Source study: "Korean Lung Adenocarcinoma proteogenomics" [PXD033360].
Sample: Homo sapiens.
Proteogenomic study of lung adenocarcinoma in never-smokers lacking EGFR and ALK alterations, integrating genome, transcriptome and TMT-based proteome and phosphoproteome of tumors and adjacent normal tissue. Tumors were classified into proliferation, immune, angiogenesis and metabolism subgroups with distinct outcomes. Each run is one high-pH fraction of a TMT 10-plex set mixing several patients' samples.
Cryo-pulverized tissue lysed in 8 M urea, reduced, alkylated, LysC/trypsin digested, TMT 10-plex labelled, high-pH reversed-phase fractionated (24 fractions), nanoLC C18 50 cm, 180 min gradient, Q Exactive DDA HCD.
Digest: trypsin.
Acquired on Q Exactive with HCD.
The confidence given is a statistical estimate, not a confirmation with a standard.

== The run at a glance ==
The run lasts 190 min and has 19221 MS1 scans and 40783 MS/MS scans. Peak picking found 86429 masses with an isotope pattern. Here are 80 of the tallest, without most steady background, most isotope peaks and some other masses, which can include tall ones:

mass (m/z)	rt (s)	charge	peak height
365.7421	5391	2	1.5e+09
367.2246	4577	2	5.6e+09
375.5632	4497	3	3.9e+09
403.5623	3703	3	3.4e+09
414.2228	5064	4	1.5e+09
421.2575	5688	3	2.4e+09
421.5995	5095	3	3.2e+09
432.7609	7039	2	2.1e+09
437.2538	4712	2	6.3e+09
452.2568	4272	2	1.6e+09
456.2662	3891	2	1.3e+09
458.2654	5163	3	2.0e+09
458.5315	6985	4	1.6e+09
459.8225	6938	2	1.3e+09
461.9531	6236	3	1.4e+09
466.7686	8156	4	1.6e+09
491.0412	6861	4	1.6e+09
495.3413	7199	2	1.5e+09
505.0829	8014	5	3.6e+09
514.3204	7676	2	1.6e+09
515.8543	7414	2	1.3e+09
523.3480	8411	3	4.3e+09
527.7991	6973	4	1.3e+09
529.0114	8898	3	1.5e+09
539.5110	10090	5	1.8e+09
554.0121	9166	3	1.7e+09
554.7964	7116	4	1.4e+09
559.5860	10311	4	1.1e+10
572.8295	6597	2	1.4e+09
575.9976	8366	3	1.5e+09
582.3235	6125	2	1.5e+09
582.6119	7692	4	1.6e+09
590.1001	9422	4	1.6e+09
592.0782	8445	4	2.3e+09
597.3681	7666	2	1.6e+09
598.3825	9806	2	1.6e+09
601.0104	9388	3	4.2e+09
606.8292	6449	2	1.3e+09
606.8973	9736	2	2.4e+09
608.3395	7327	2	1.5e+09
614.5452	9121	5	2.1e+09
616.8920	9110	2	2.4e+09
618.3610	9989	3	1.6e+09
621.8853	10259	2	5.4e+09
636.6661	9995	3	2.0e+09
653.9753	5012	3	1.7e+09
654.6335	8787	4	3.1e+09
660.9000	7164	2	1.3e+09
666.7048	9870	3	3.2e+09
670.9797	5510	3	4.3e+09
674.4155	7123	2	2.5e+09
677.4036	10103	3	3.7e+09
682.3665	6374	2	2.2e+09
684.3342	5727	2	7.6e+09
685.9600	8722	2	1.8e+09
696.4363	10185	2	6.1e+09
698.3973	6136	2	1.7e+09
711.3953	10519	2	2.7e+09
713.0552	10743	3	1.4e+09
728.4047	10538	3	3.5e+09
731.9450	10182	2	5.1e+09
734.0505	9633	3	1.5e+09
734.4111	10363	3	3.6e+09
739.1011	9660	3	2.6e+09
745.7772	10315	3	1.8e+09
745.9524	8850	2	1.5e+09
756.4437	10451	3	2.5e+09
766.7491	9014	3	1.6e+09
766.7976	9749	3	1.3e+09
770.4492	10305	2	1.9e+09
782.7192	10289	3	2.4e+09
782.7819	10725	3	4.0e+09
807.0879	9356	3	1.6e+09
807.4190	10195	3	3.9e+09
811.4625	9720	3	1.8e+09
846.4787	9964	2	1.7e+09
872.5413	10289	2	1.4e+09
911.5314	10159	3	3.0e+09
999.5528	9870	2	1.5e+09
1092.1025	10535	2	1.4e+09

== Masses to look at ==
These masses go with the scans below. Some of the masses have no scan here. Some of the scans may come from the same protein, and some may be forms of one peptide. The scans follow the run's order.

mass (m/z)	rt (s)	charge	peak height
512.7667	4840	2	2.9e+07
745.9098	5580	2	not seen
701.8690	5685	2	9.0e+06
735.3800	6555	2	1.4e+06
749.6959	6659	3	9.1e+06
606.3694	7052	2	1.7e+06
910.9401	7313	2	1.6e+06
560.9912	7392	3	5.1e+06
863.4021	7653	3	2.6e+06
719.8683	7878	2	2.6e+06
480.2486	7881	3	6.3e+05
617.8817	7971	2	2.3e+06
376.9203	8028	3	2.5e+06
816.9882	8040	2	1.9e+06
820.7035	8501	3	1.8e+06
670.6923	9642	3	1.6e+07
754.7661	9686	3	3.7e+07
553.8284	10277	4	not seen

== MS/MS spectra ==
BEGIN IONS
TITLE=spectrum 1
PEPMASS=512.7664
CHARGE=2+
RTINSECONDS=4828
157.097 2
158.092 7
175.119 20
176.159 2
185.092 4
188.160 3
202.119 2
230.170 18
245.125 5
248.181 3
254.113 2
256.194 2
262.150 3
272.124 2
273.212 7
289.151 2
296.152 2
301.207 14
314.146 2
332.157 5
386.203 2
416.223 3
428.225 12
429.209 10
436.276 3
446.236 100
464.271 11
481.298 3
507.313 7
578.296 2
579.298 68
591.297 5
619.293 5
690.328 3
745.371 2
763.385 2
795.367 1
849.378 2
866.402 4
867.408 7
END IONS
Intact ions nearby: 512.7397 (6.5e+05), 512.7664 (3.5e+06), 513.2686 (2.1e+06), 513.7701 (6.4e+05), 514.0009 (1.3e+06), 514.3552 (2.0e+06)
Assignment: (tmt)-AYDPSSR, almost certain
What each peak is: internal-PS-CO at 157.097, y1-NH3 at 158.092, y1 at 175.119, internal-PS at 185.092, tag ion at 230.170, y2-NH3 at 245.125, internal-PSS-H2O at 254.113, y2 at 262.150, internal-PSS at 272.124, a1 at 273.212, b1 at 301.207, y3-NH3 at 332.157, y4-H2O at 428.225, y4-NH3 at 429.209, a2 at 436.276, y4 at 446.236, b2 at 464.271, b3 at 579.298, b5-H2O at 745.371, b5 at 763.385

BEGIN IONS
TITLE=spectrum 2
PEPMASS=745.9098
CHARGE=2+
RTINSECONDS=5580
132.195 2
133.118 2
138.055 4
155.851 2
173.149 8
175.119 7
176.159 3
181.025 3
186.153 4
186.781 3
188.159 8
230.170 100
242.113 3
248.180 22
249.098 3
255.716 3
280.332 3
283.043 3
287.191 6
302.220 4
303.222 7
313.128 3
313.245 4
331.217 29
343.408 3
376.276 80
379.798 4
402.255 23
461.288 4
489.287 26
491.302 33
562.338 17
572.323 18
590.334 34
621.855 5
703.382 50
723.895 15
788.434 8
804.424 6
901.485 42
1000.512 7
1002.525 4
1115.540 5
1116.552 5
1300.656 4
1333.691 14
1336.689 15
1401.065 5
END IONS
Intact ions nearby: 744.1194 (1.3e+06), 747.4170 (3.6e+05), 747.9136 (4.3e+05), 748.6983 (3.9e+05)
Assignment: (tmt)-TASTPTPDDK(tmt), almost certain
What each peak is: tag ion at 230.170, a1 at 303.222, b1 at 331.217, y1 at 376.276, b2 at 402.255, a3 at 461.288, b3 at 489.287, y2 at 491.302, a4 at 562.338, b4-H2O at 572.323, b4 at 590.334, y4 at 703.382, b6 at 788.434, y5 at 804.424, y6 at 901.485, b8 at 1000.512, y7 at 1002.525, b9 at 1115.540, b9 M+1 at 1116.552

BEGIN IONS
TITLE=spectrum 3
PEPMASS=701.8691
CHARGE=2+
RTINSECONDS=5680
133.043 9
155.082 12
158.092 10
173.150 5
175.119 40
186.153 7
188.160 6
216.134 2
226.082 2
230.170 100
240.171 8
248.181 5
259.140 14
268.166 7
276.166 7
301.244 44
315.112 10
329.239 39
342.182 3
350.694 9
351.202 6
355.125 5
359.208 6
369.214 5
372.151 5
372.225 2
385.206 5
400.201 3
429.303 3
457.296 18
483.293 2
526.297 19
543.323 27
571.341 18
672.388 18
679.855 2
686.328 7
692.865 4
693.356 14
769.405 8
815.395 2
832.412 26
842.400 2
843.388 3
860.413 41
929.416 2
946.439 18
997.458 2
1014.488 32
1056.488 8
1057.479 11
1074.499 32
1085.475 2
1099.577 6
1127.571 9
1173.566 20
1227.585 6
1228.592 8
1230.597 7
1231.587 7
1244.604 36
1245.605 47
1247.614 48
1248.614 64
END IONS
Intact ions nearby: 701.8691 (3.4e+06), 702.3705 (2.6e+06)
Assignment: (tmt)-VQNEC(cam)PGITR, almost certain
What each peak is: imm(C(cam)) at 133.043, internal-PG at 155.082, y1-NH3 at 158.092, y1 at 175.119, tag ion at 230.170, y2-NH3 at 259.140, internal-PGI at 268.166, y2 at 276.166, a1 at 301.244, internal-C(cam)PG at 315.112, b1 at 329.239, internal-PGIT at 369.214, internal-QNE at 372.151, y3-NH3 at 372.225, a2 at 429.303, b2 at 457.296, y5-NH3 at 526.297, y5 at 543.323, b3 at 571.341, y6-NH3 at 686.328, prec-H2O++ at 692.865, prec-NH3++ at 693.356, a5 at 832.412, b5-H2O at 842.400, b5-NH3 at 843.388, b5 at 860.413, y8-NH3 at 929.416, y8 at 946.439, b7-NH3 at 997.458, b7 at 1014.488, y9-H2O at 1056.488, y9-NH3 at 1057.479, y9 at 1074.499, a8 at 1099.577, b8 at 1127.571

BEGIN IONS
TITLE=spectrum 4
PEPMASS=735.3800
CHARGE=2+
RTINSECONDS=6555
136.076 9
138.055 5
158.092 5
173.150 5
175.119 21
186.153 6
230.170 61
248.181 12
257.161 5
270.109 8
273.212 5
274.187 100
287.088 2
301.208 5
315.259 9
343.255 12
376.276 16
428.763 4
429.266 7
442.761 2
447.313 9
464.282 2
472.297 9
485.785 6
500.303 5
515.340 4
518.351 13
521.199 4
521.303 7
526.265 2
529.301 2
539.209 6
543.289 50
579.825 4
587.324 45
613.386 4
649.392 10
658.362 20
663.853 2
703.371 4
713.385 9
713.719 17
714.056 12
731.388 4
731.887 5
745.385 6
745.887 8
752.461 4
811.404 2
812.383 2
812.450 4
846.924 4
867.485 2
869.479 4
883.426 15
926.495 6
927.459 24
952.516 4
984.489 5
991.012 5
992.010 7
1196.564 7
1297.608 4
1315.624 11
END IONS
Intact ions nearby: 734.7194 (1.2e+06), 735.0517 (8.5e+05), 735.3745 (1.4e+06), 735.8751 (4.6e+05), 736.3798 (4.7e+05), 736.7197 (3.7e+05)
Assignment: (tmt)-IEDAPGDGPDVR, highly likely
What each peak is: y1-NH3 at 158.092, y1 at 175.119, tag ion at 230.170, y2-NH3 at 257.161, internal-PGD at 270.109, y2 at 274.187, a1 at 315.259, b1 at 343.255, b2 at 472.297, y5-NH3 at 526.265, internal-PGDGPD at 539.209, y5 at 543.289, b3 at 587.324, b4 at 658.362, y8 at 812.383, y9 at 883.426, b7 at 927.459, b8 at 984.489, b10 at 1196.564

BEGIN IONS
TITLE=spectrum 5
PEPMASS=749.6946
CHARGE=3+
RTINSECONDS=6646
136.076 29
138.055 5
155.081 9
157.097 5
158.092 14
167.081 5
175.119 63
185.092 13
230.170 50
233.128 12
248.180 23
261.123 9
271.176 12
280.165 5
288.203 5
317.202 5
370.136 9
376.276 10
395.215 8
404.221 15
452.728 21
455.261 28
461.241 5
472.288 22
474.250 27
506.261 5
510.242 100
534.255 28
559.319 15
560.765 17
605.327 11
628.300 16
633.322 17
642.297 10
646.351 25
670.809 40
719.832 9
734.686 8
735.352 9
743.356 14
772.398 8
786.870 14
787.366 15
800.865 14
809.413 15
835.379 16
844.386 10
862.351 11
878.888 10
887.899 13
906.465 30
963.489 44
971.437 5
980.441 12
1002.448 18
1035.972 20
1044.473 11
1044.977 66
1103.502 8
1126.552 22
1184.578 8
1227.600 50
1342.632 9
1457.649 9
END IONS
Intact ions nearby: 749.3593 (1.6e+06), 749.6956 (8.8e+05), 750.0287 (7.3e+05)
Assignment: (tmt)-SGC(cam)VRDDTYGPYSSPSLR picked at isotope +1, almost certain
What each peak is: imm(Y) at 136.076, internal-GP at 155.081, internal-SP-CO at 157.097, y1-NH3 at 158.092, internal-SP-H2O at 167.081, y1 at 175.119, internal-SP at 185.092, tag ion at 230.170, internal-PY-CO at 233.128, internal-PY at 261.123, y2-NH3 at 271.176, y5++ at 280.165, y2 at 288.203, b1 at 317.202, b5++ at 395.215, b6++ at 452.728, y4-NH3 at 455.261, y4 at 472.288, a3 at 506.261, b7++ at 510.242, b3 at 534.255, y5 at 559.319, b8++ at 560.765, a4 at 605.327, b4 at 633.322, b9++ at 642.297, y6 at 646.351, b10++ at 670.809, prec-H2O+++ at 743.356, b5-NH3 at 772.398, b12++ at 800.865, y7 at 809.413, b13-H2O++ at 835.379, b13++ at 844.386, b14-H2O++ at 878.888, b14++ at 887.899, y8 at 906.465, y9 at 963.489, b7-NH3 at 1002.448, b8-NH3 at 1103.502, y10 at 1126.552, y11 at 1227.600, y12 at 1342.632, y13 at 1457.649

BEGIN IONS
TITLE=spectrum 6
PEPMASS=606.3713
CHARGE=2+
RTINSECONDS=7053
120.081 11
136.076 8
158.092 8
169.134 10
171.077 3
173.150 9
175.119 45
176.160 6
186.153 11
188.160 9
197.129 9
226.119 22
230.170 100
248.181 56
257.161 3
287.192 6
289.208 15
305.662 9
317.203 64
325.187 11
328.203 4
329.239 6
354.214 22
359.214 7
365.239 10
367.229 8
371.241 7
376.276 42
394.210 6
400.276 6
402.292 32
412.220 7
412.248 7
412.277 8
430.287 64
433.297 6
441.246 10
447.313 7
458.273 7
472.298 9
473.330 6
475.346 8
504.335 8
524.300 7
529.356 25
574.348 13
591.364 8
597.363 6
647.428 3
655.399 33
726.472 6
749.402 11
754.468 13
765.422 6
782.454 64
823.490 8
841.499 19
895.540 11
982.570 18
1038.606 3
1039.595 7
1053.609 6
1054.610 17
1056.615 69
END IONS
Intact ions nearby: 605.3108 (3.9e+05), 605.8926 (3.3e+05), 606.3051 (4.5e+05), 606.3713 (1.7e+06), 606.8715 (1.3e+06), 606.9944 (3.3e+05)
Assignment: (tmt)-SIPQVSPVR, almost certain
What each peak is: y1-NH3 at 158.092, internal-PV-CO at 169.134, y1 at 175.119, internal-PV at 197.129, internal-PQ at 226.119, tag ion at 230.170, y2-NH3 at 257.161, a1 at 289.208, b1 at 317.203, internal-PQV at 325.187, y3-NH3 at 354.214, y3 at 371.241, a2 at 402.292, internal-PQVS at 412.220, b2-H2O at 412.277, b2 at 430.287, y4-NH3 at 441.246, y4 at 458.273, prec-H2O++ at 597.363, b4 at 655.399, a5 at 726.472, b5 at 754.468, y7-NH3 at 765.422, y7 at 782.454, b6-H2O at 823.490, b6 at 841.499, y8 at 895.540

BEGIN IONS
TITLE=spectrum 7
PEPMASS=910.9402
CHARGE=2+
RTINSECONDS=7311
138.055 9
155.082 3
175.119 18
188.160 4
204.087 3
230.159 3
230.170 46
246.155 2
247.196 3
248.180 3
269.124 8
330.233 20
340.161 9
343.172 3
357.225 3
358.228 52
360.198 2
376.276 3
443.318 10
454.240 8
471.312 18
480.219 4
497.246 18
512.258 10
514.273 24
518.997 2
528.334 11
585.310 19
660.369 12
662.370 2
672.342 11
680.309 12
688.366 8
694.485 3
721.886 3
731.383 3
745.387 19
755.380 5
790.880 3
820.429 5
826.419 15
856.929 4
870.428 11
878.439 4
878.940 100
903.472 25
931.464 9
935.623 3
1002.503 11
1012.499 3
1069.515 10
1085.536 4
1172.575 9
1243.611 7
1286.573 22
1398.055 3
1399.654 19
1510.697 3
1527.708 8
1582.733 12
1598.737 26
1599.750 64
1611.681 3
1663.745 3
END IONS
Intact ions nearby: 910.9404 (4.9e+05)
Assignment: (tmt)-QLGC(cam)GWAM(ox)SAPGNAR, almost certain
What each peak is: y1 at 175.119, tag ion at 230.170, y2 at 246.155, internal-PGN at 269.124, a1 at 330.233, internal-APGN at 340.161, y3-NH3 at 343.172, b1 at 358.228, y3 at 360.198, a2 at 443.318, b2 at 471.312, y5-NH3 at 497.246, y5 at 514.273, b3 at 528.334, y6 at 585.310, a4 at 660.369, y7 at 672.342, b4 at 688.366, b5 at 745.387, y8-CH4SO at 755.380, y9-CH4SO at 826.419, prec-CH4SO++ at 878.940, a6 at 903.472, b6 at 931.464, b7 at 1002.503, y10-CH4SO at 1012.499, y11-CH4SO at 1069.515, b8-CH4SO at 1085.536, b9-CH4SO at 1172.575, b10-CH4SO at 1243.611, y13-CH4SO at 1286.573, y14-CH4SO at 1399.654

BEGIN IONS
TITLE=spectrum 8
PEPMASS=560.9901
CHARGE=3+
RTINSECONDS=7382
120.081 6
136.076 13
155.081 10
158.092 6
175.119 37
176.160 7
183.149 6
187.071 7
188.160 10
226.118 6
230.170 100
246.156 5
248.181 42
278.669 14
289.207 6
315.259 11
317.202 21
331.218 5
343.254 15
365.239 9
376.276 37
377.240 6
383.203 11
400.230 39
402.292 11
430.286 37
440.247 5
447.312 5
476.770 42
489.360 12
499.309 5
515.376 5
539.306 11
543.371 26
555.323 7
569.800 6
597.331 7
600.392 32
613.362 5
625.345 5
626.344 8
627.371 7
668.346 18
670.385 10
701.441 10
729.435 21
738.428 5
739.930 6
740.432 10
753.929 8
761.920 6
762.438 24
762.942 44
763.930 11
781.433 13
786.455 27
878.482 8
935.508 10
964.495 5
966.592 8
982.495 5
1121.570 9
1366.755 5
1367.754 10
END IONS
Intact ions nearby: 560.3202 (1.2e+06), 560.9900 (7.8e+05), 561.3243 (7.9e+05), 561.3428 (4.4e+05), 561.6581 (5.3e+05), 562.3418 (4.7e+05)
Assignment: (tmt)-SLLGEGPLERPGAR, almost certain
What each peak is: internal-GP at 155.081, y1-NH3 at 158.092, y1 at 175.119, internal-GE at 187.071, internal-PGA at 226.118, tag ion at 230.170, y2 at 246.156, y5++ at 278.669, a1 at 289.207, b1 at 317.202, y4-NH3 at 383.203, y4 at 400.230, a2 at 402.292, b2 at 430.286, y9++ at 476.770, a3 at 515.376, y5-NH3 at 539.306, b3 at 543.371, y11++ at 569.800, b4 at 600.392, y12++ at 626.344, y6-NH3 at 668.346, a5 at 701.441, b5 at 729.435, b13++ at 753.929, y7-NH3 at 781.433, b6 at 786.455, y8-NH3 at 878.482, y9-NH3 at 935.508, y11-NH3 at 1121.570

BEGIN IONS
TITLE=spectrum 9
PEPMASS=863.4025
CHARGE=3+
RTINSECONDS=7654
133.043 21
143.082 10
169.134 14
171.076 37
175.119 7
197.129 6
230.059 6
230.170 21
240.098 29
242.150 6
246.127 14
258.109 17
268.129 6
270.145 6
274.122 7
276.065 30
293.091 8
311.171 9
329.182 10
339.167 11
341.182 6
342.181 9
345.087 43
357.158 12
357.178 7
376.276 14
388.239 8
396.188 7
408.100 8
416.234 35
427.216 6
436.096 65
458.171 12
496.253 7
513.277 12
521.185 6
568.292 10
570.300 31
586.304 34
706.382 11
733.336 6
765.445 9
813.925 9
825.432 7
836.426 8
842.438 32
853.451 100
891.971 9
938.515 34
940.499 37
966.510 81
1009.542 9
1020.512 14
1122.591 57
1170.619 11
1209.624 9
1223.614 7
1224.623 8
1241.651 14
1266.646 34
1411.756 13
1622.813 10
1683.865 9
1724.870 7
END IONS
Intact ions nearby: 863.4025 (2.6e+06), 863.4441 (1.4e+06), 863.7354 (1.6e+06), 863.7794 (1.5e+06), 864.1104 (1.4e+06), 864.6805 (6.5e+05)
Assignment: C(cam)DC(cam)IC(cam)PVGSQGLAC(cam)EVSYRK(tmt), almost certain
What each peak is: a1 at 133.043, tag ion at 230.170, internal-GLA at 242.150, b2 at 276.065, internal-PVGS at 341.182, internal-C(cam)PV at 357.158, y1 at 376.276, a3 at 408.100, b3 at 436.096, y10++ at 706.382, y4-NH3 at 765.445, y12++ at 813.925, y13++ at 842.438, y14++ at 891.971, y15++ at 940.499, y16++ at 1020.512, y7 at 1170.619, y8-NH3 at 1224.623, y8 at 1241.651, y10 at 1411.756, y13 at 1683.865

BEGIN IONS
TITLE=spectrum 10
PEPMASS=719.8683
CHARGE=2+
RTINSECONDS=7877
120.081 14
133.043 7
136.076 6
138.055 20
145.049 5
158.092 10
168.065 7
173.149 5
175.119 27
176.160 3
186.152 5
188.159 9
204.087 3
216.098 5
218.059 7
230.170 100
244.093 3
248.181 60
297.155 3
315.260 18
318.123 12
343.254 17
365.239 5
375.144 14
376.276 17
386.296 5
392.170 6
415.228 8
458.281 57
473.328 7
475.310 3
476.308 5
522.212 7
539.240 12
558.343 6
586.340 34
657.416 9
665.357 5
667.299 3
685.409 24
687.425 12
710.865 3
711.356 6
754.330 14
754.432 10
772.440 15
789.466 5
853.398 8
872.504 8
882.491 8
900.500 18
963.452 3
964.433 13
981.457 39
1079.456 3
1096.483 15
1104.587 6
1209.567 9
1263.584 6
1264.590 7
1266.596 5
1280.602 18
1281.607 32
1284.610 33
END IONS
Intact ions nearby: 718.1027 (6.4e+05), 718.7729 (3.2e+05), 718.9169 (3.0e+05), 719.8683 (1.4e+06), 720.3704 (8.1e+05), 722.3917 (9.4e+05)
Assignment: (tmt)-LDQVSQFGC(cam)R, almost certain
What each peak is: imm(F) at 120.081, imm(C(cam)) at 133.043, y1-NH3 at 158.092, y1 at 175.119, internal-SQ at 216.098, internal-GC(cam) at 218.059, tag ion at 230.170, internal-DQ at 244.093, a1 at 315.260, y2-NH3 at 318.123, b1 at 343.254, y3-NH3 at 375.144, y3 at 392.170, b2 at 458.281, y4-NH3 at 522.212, y4 at 539.240, a3 at 558.343, b3 at 586.340, a4 at 657.416, y5 at 667.299, b4 at 685.409, prec-H2O++ at 710.865, prec-NH3++ at 711.356, y6 at 754.330, b5-H2O at 754.432, b5 at 772.440, y7 at 853.398, a6 at 872.504, b6-H2O at 882.491, b6 at 900.500, y8-H2O at 963.452, y8-NH3 at 964.433, y8 at 981.457, y9-NH3 at 1079.456, y9 at 1096.483, b8 at 1104.587

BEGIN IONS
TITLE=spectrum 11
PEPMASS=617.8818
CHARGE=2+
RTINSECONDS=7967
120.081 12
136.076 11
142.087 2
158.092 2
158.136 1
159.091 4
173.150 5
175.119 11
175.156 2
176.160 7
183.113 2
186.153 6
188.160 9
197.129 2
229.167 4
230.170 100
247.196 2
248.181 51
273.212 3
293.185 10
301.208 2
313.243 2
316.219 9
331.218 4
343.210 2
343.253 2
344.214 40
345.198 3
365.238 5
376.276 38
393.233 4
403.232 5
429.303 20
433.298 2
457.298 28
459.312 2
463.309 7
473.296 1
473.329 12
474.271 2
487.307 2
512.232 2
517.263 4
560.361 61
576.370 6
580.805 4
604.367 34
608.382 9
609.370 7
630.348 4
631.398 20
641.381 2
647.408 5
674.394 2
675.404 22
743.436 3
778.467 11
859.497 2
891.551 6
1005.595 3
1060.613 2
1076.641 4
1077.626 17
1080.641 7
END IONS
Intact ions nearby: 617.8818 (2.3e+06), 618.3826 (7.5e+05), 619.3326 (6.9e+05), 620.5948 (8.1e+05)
Assignment: (tmt)-NLFAPSK(tmt), almost certain
What each peak is: imm(F) at 120.081, tag ion at 230.170, a1 at 316.219, b1 at 344.214, y1 at 376.276, a2 at 429.303, b2 at 457.298, y2 at 463.309, y3 at 560.361, a3 at 576.370, b3 at 604.367, prec-NH3++ at 609.370, y4 at 631.398, a4 at 647.408, b4 at 675.404, y5 at 778.467, y6 at 891.551

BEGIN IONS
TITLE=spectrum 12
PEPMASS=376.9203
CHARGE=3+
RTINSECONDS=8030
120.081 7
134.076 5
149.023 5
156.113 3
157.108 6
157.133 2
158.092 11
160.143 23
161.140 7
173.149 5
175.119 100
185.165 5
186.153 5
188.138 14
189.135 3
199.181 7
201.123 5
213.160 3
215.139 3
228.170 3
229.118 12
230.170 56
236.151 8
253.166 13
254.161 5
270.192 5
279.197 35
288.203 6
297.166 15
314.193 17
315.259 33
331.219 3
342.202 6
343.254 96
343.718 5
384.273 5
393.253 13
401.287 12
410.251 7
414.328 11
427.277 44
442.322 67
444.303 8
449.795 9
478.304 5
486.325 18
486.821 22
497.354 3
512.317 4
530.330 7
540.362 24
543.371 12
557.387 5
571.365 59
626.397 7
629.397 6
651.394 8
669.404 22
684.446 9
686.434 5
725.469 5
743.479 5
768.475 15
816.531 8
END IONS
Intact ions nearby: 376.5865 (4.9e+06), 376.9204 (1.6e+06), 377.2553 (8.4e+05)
Assignment: (tmt)-LVELLRR picked at isotope +1, almost certain
What each peak is: y1-H2O at 157.108, y1-NH3 at 158.092, y1 at 175.119, internal-VE-CO at 201.123, internal-VE at 229.118, tag ion at 230.170, internal-LR at 270.192, y4++ at 279.197, y2-NH3 at 314.193, a1 at 315.259, y2 at 331.219, internal-VEL at 342.202, b1 at 343.254, y5++ at 343.718, y6++ at 393.253, a2 at 414.328, y3-NH3 at 427.277, b2 at 442.322, y3 at 444.303, internal-ELLR at 512.317, y4-NH3 at 540.362, a3 at 543.371, y4 at 557.387, b3 at 571.365, y5-NH3 at 669.404, b4 at 684.446, y5 at 686.434, y6-NH3 at 768.475

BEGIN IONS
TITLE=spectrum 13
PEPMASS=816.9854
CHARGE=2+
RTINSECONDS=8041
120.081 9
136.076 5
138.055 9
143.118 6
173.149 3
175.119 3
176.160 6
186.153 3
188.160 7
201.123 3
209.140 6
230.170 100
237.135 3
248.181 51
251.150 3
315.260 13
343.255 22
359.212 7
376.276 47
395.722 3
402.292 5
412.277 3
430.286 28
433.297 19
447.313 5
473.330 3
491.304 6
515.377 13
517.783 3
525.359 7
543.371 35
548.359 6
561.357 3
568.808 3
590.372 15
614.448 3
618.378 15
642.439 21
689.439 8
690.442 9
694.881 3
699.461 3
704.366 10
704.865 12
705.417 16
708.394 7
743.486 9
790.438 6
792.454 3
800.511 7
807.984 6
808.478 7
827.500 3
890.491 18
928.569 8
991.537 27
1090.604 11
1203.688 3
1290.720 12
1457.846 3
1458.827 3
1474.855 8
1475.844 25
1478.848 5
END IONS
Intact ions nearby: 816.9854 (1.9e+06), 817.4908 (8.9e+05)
Assignment: (tmt)-LSLVTGQSGQGK(tmt), almost certain
What each peak is: internal-SL at 201.123, tag ion at 230.170, a1 at 315.260, b1 at 343.255, y1 at 376.276, a2 at 402.292, b2-H2O at 412.277, b2 at 430.286, y2 at 433.297, a3 at 515.377, b3-H2O at 525.359, b3 at 543.371, y3 at 561.357, a4 at 614.448, y4 at 618.378, b4 at 642.439, y5 at 705.417, b5 at 743.486, b6 at 800.511, prec-H2O++ at 807.984, prec-NH3++ at 808.478, y7 at 890.491, b7 at 928.569, y8 at 991.537, y9 at 1090.604, y10 at 1203.688, y11 at 1290.720

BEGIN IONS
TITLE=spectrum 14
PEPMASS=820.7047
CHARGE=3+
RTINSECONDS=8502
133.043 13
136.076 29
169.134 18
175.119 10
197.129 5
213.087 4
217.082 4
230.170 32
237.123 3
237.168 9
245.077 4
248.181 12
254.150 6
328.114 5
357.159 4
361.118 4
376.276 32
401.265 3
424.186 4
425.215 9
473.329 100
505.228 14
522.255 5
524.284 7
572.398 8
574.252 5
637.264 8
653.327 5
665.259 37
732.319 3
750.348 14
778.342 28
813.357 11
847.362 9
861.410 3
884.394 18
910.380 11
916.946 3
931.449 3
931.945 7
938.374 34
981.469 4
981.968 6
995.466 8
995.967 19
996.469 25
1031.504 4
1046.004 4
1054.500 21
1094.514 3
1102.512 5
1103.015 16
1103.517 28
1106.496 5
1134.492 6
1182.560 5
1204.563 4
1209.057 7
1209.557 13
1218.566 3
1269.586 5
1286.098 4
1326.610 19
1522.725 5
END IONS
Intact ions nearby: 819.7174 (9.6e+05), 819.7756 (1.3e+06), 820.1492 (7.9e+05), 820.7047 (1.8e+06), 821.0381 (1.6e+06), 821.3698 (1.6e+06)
Assignment: (tmt)-C(cam)DC(cam)IC(cam)PVGSQGLAC(cam)EVSYR, almost certain
What each peak is: imm(C(cam)) at 133.043, imm(Y) at 136.076, y1 at 175.119, tag ion at 230.170, internal-PVG at 254.150, internal-C(cam)PV at 357.159, internal-AC(cam)E at 361.118, y3 at 425.215, b2 at 505.228, y4 at 524.284, a3 at 637.264, y5 at 653.327, b3 at 665.259, a4 at 750.348, b4 at 778.342, y6 at 813.357, y7 at 884.394, a5 at 910.380, b5 at 938.374, y9 at 1054.500, a7 at 1106.496, b7 at 1134.492, y10 at 1182.560, y11 at 1269.586, y12 at 1326.610, y14 at 1522.725

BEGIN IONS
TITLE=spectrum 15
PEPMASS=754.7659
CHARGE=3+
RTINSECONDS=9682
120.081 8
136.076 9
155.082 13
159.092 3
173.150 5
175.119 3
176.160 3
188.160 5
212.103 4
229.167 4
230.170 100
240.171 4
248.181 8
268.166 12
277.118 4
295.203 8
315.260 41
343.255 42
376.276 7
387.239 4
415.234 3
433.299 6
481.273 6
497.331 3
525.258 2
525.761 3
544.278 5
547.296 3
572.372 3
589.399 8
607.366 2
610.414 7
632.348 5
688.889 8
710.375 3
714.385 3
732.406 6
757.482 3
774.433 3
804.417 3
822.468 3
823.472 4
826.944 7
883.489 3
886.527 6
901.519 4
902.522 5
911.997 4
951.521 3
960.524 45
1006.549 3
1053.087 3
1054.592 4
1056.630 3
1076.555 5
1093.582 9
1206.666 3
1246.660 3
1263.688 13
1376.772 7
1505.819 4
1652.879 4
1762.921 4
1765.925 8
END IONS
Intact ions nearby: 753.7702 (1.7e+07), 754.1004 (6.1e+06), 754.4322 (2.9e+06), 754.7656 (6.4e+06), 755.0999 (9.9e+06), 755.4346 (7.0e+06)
Assignment: (tmt)-IPGIFELGISSQSDRGK(tmt), almost certain
What each peak is: imm(F) at 120.081, internal-PG at 155.082, tag ion at 230.170, internal-PGI at 268.166, internal-FE at 277.118, y3++ at 295.203, a1 at 315.260, b1 at 343.255, y1 at 376.276, internal-PGIF at 415.234, y2 at 433.299, b3 at 497.331, internal-PGIFE at 544.278, y8++ at 547.296, y3-NH3 at 572.372, y3 at 589.399, b4 at 610.414, y10++ at 632.348, y11++ at 688.889, b5 at 757.482, y5-NH3 at 774.433, y13++ at 826.944, y14++ at 883.489, b6 at 886.527, y15++ at 911.997, y16-H2O++ at 951.521, y16++ at 960.524, y7 at 1006.549, b8 at 1056.630, y8-NH3 at 1076.555, y8 at 1093.582, y9 at 1206.666, y10-NH3 at 1246.660, y10 at 1263.688, y11 at 1376.772, y12 at 1505.819, y13 at 1652.879

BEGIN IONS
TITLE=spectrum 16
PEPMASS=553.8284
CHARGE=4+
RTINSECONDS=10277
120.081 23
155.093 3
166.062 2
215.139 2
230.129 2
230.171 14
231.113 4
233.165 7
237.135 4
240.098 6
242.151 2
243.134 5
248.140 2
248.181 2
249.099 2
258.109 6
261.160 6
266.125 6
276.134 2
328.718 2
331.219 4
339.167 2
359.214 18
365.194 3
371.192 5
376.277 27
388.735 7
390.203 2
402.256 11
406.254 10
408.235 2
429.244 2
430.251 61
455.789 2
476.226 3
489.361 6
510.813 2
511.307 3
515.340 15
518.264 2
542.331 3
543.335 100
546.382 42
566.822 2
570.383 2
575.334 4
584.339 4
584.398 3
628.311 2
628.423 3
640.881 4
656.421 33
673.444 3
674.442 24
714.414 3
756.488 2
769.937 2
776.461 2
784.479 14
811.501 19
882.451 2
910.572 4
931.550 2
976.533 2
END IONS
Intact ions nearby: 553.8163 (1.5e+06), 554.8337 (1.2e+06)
Assignment: (tmt)-EALIQFLEQVHQGIK(tmt) picked at isotope +1, almost certain
What each peak is: imm(F) at 120.081, internal-LE-CO at 215.139, tag ion at 230.171, internal-FL-CO at 233.165, internal-VH at 237.135, internal-EQ-H2O at 240.098, internal-IQ at 242.151, internal-LE at 243.134, internal-QF-CO at 248.140, internal-EQ at 258.109, internal-FL at 261.160, internal-HQ at 266.125, internal-QF at 276.134, a1 at 331.219, b1 at 359.214, internal-QVH at 365.194, internal-LEQ at 371.192, y1 at 376.277, internal-FLE at 390.203, a2 at 402.256, y5++ at 406.254, b2 at 430.251, y6++ at 455.789, y2 at 489.361, y7-NH3++ at 511.307, a3 at 515.340, internal-QFLE at 518.264, b3 at 543.335, y3 at 546.382, y8-H2O++ at 575.334, y8++ at 584.339, a4 at 628.423, y9++ at 640.881, b4 at 656.421, y4 at 674.442, y10++ at 714.414, a5 at 756.488, y11-NH3++ at 769.937, b5 at 784.479, y5 at 811.501, y6 at 910.572, b6 at 931.550

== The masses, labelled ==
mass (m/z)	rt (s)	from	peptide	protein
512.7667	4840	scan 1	(tmt)-AYDPSSR	DMBT1
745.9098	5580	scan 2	(tmt)-TASTPTPDDK(tmt)	CPN1
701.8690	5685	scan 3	(tmt)-VQNEC(cam)PGITR	CPN1
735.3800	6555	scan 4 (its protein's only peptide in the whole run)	(tmt)-IEDAPGDGPDVR	PAGE5 (rests on one peptide)
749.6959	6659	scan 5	(tmt)-SGC(cam)VRDDTYGPYSSPSLR picked at isotope +1	DMBT1
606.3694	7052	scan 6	(tmt)-SIPQVSPVR	CPN1
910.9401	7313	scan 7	(tmt)-QLGC(cam)GWAM(ox)SAPGNAR	DMBT1
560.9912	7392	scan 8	(tmt)-SLLGEGPLERPGAR	TEP1
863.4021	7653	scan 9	C(cam)DC(cam)IC(cam)PVGSQGLAC(cam)EVSYRK(tmt)	C8B
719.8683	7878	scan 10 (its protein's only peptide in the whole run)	(tmt)-LDQVSQFGC(cam)R	OGA (rests on one peptide)
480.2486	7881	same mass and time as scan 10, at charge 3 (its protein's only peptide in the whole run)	(tmt)-LDQVSQFGC(cam)R	OGA (rests on one peptide)
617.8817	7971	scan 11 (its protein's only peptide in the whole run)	(tmt)-NLFAPSK(tmt)	LPIN2 (rests on one peptide)
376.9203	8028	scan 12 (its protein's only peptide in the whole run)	(tmt)-LVELLRR picked at isotope +1	LONP1 (rests on one peptide)
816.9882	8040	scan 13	(tmt)-LSLVTGQSGQGK(tmt)	TEP1
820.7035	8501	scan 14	(tmt)-C(cam)DC(cam)IC(cam)PVGSQGLAC(cam)EVSYR	C8B
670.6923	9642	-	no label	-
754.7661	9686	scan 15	(tmt)-IPGIFELGISSQSDRGK(tmt)	C8B
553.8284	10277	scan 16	(tmt)-EALIQFLEQVHQGIK(tmt) picked at isotope +1	CPN1

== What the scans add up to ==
- Scans 1, 5 and 7: 3 peptides of Scavenger receptor cysteine-rich domain-containing protein DMBT1 (DMBT1, Q9UGM3). These scans cover residues 1033-1047, 2321-2338 and 2367-2373 of its 2413 residues.
- Scans 2, 3, 6 and 16: 4 peptides of Carboxypeptidase N catalytic chain (CPN1, P15169). These scans cover residues 38-47, 240-249, 329-343 and 418-426 of its 458 residues.
- Scans 8 and 13: 2 peptides of Telomerase protein component 1 (TEP1, Q99973). These scans cover residues 1163-1174 and 1475-1488 of its 2627 residues.
- Scans 9, 14 and 15: 3 peptides of Complement component C8 beta chain (C8B, P07358). These scans cover residues 260-276 and 521-540 of its 591 residues.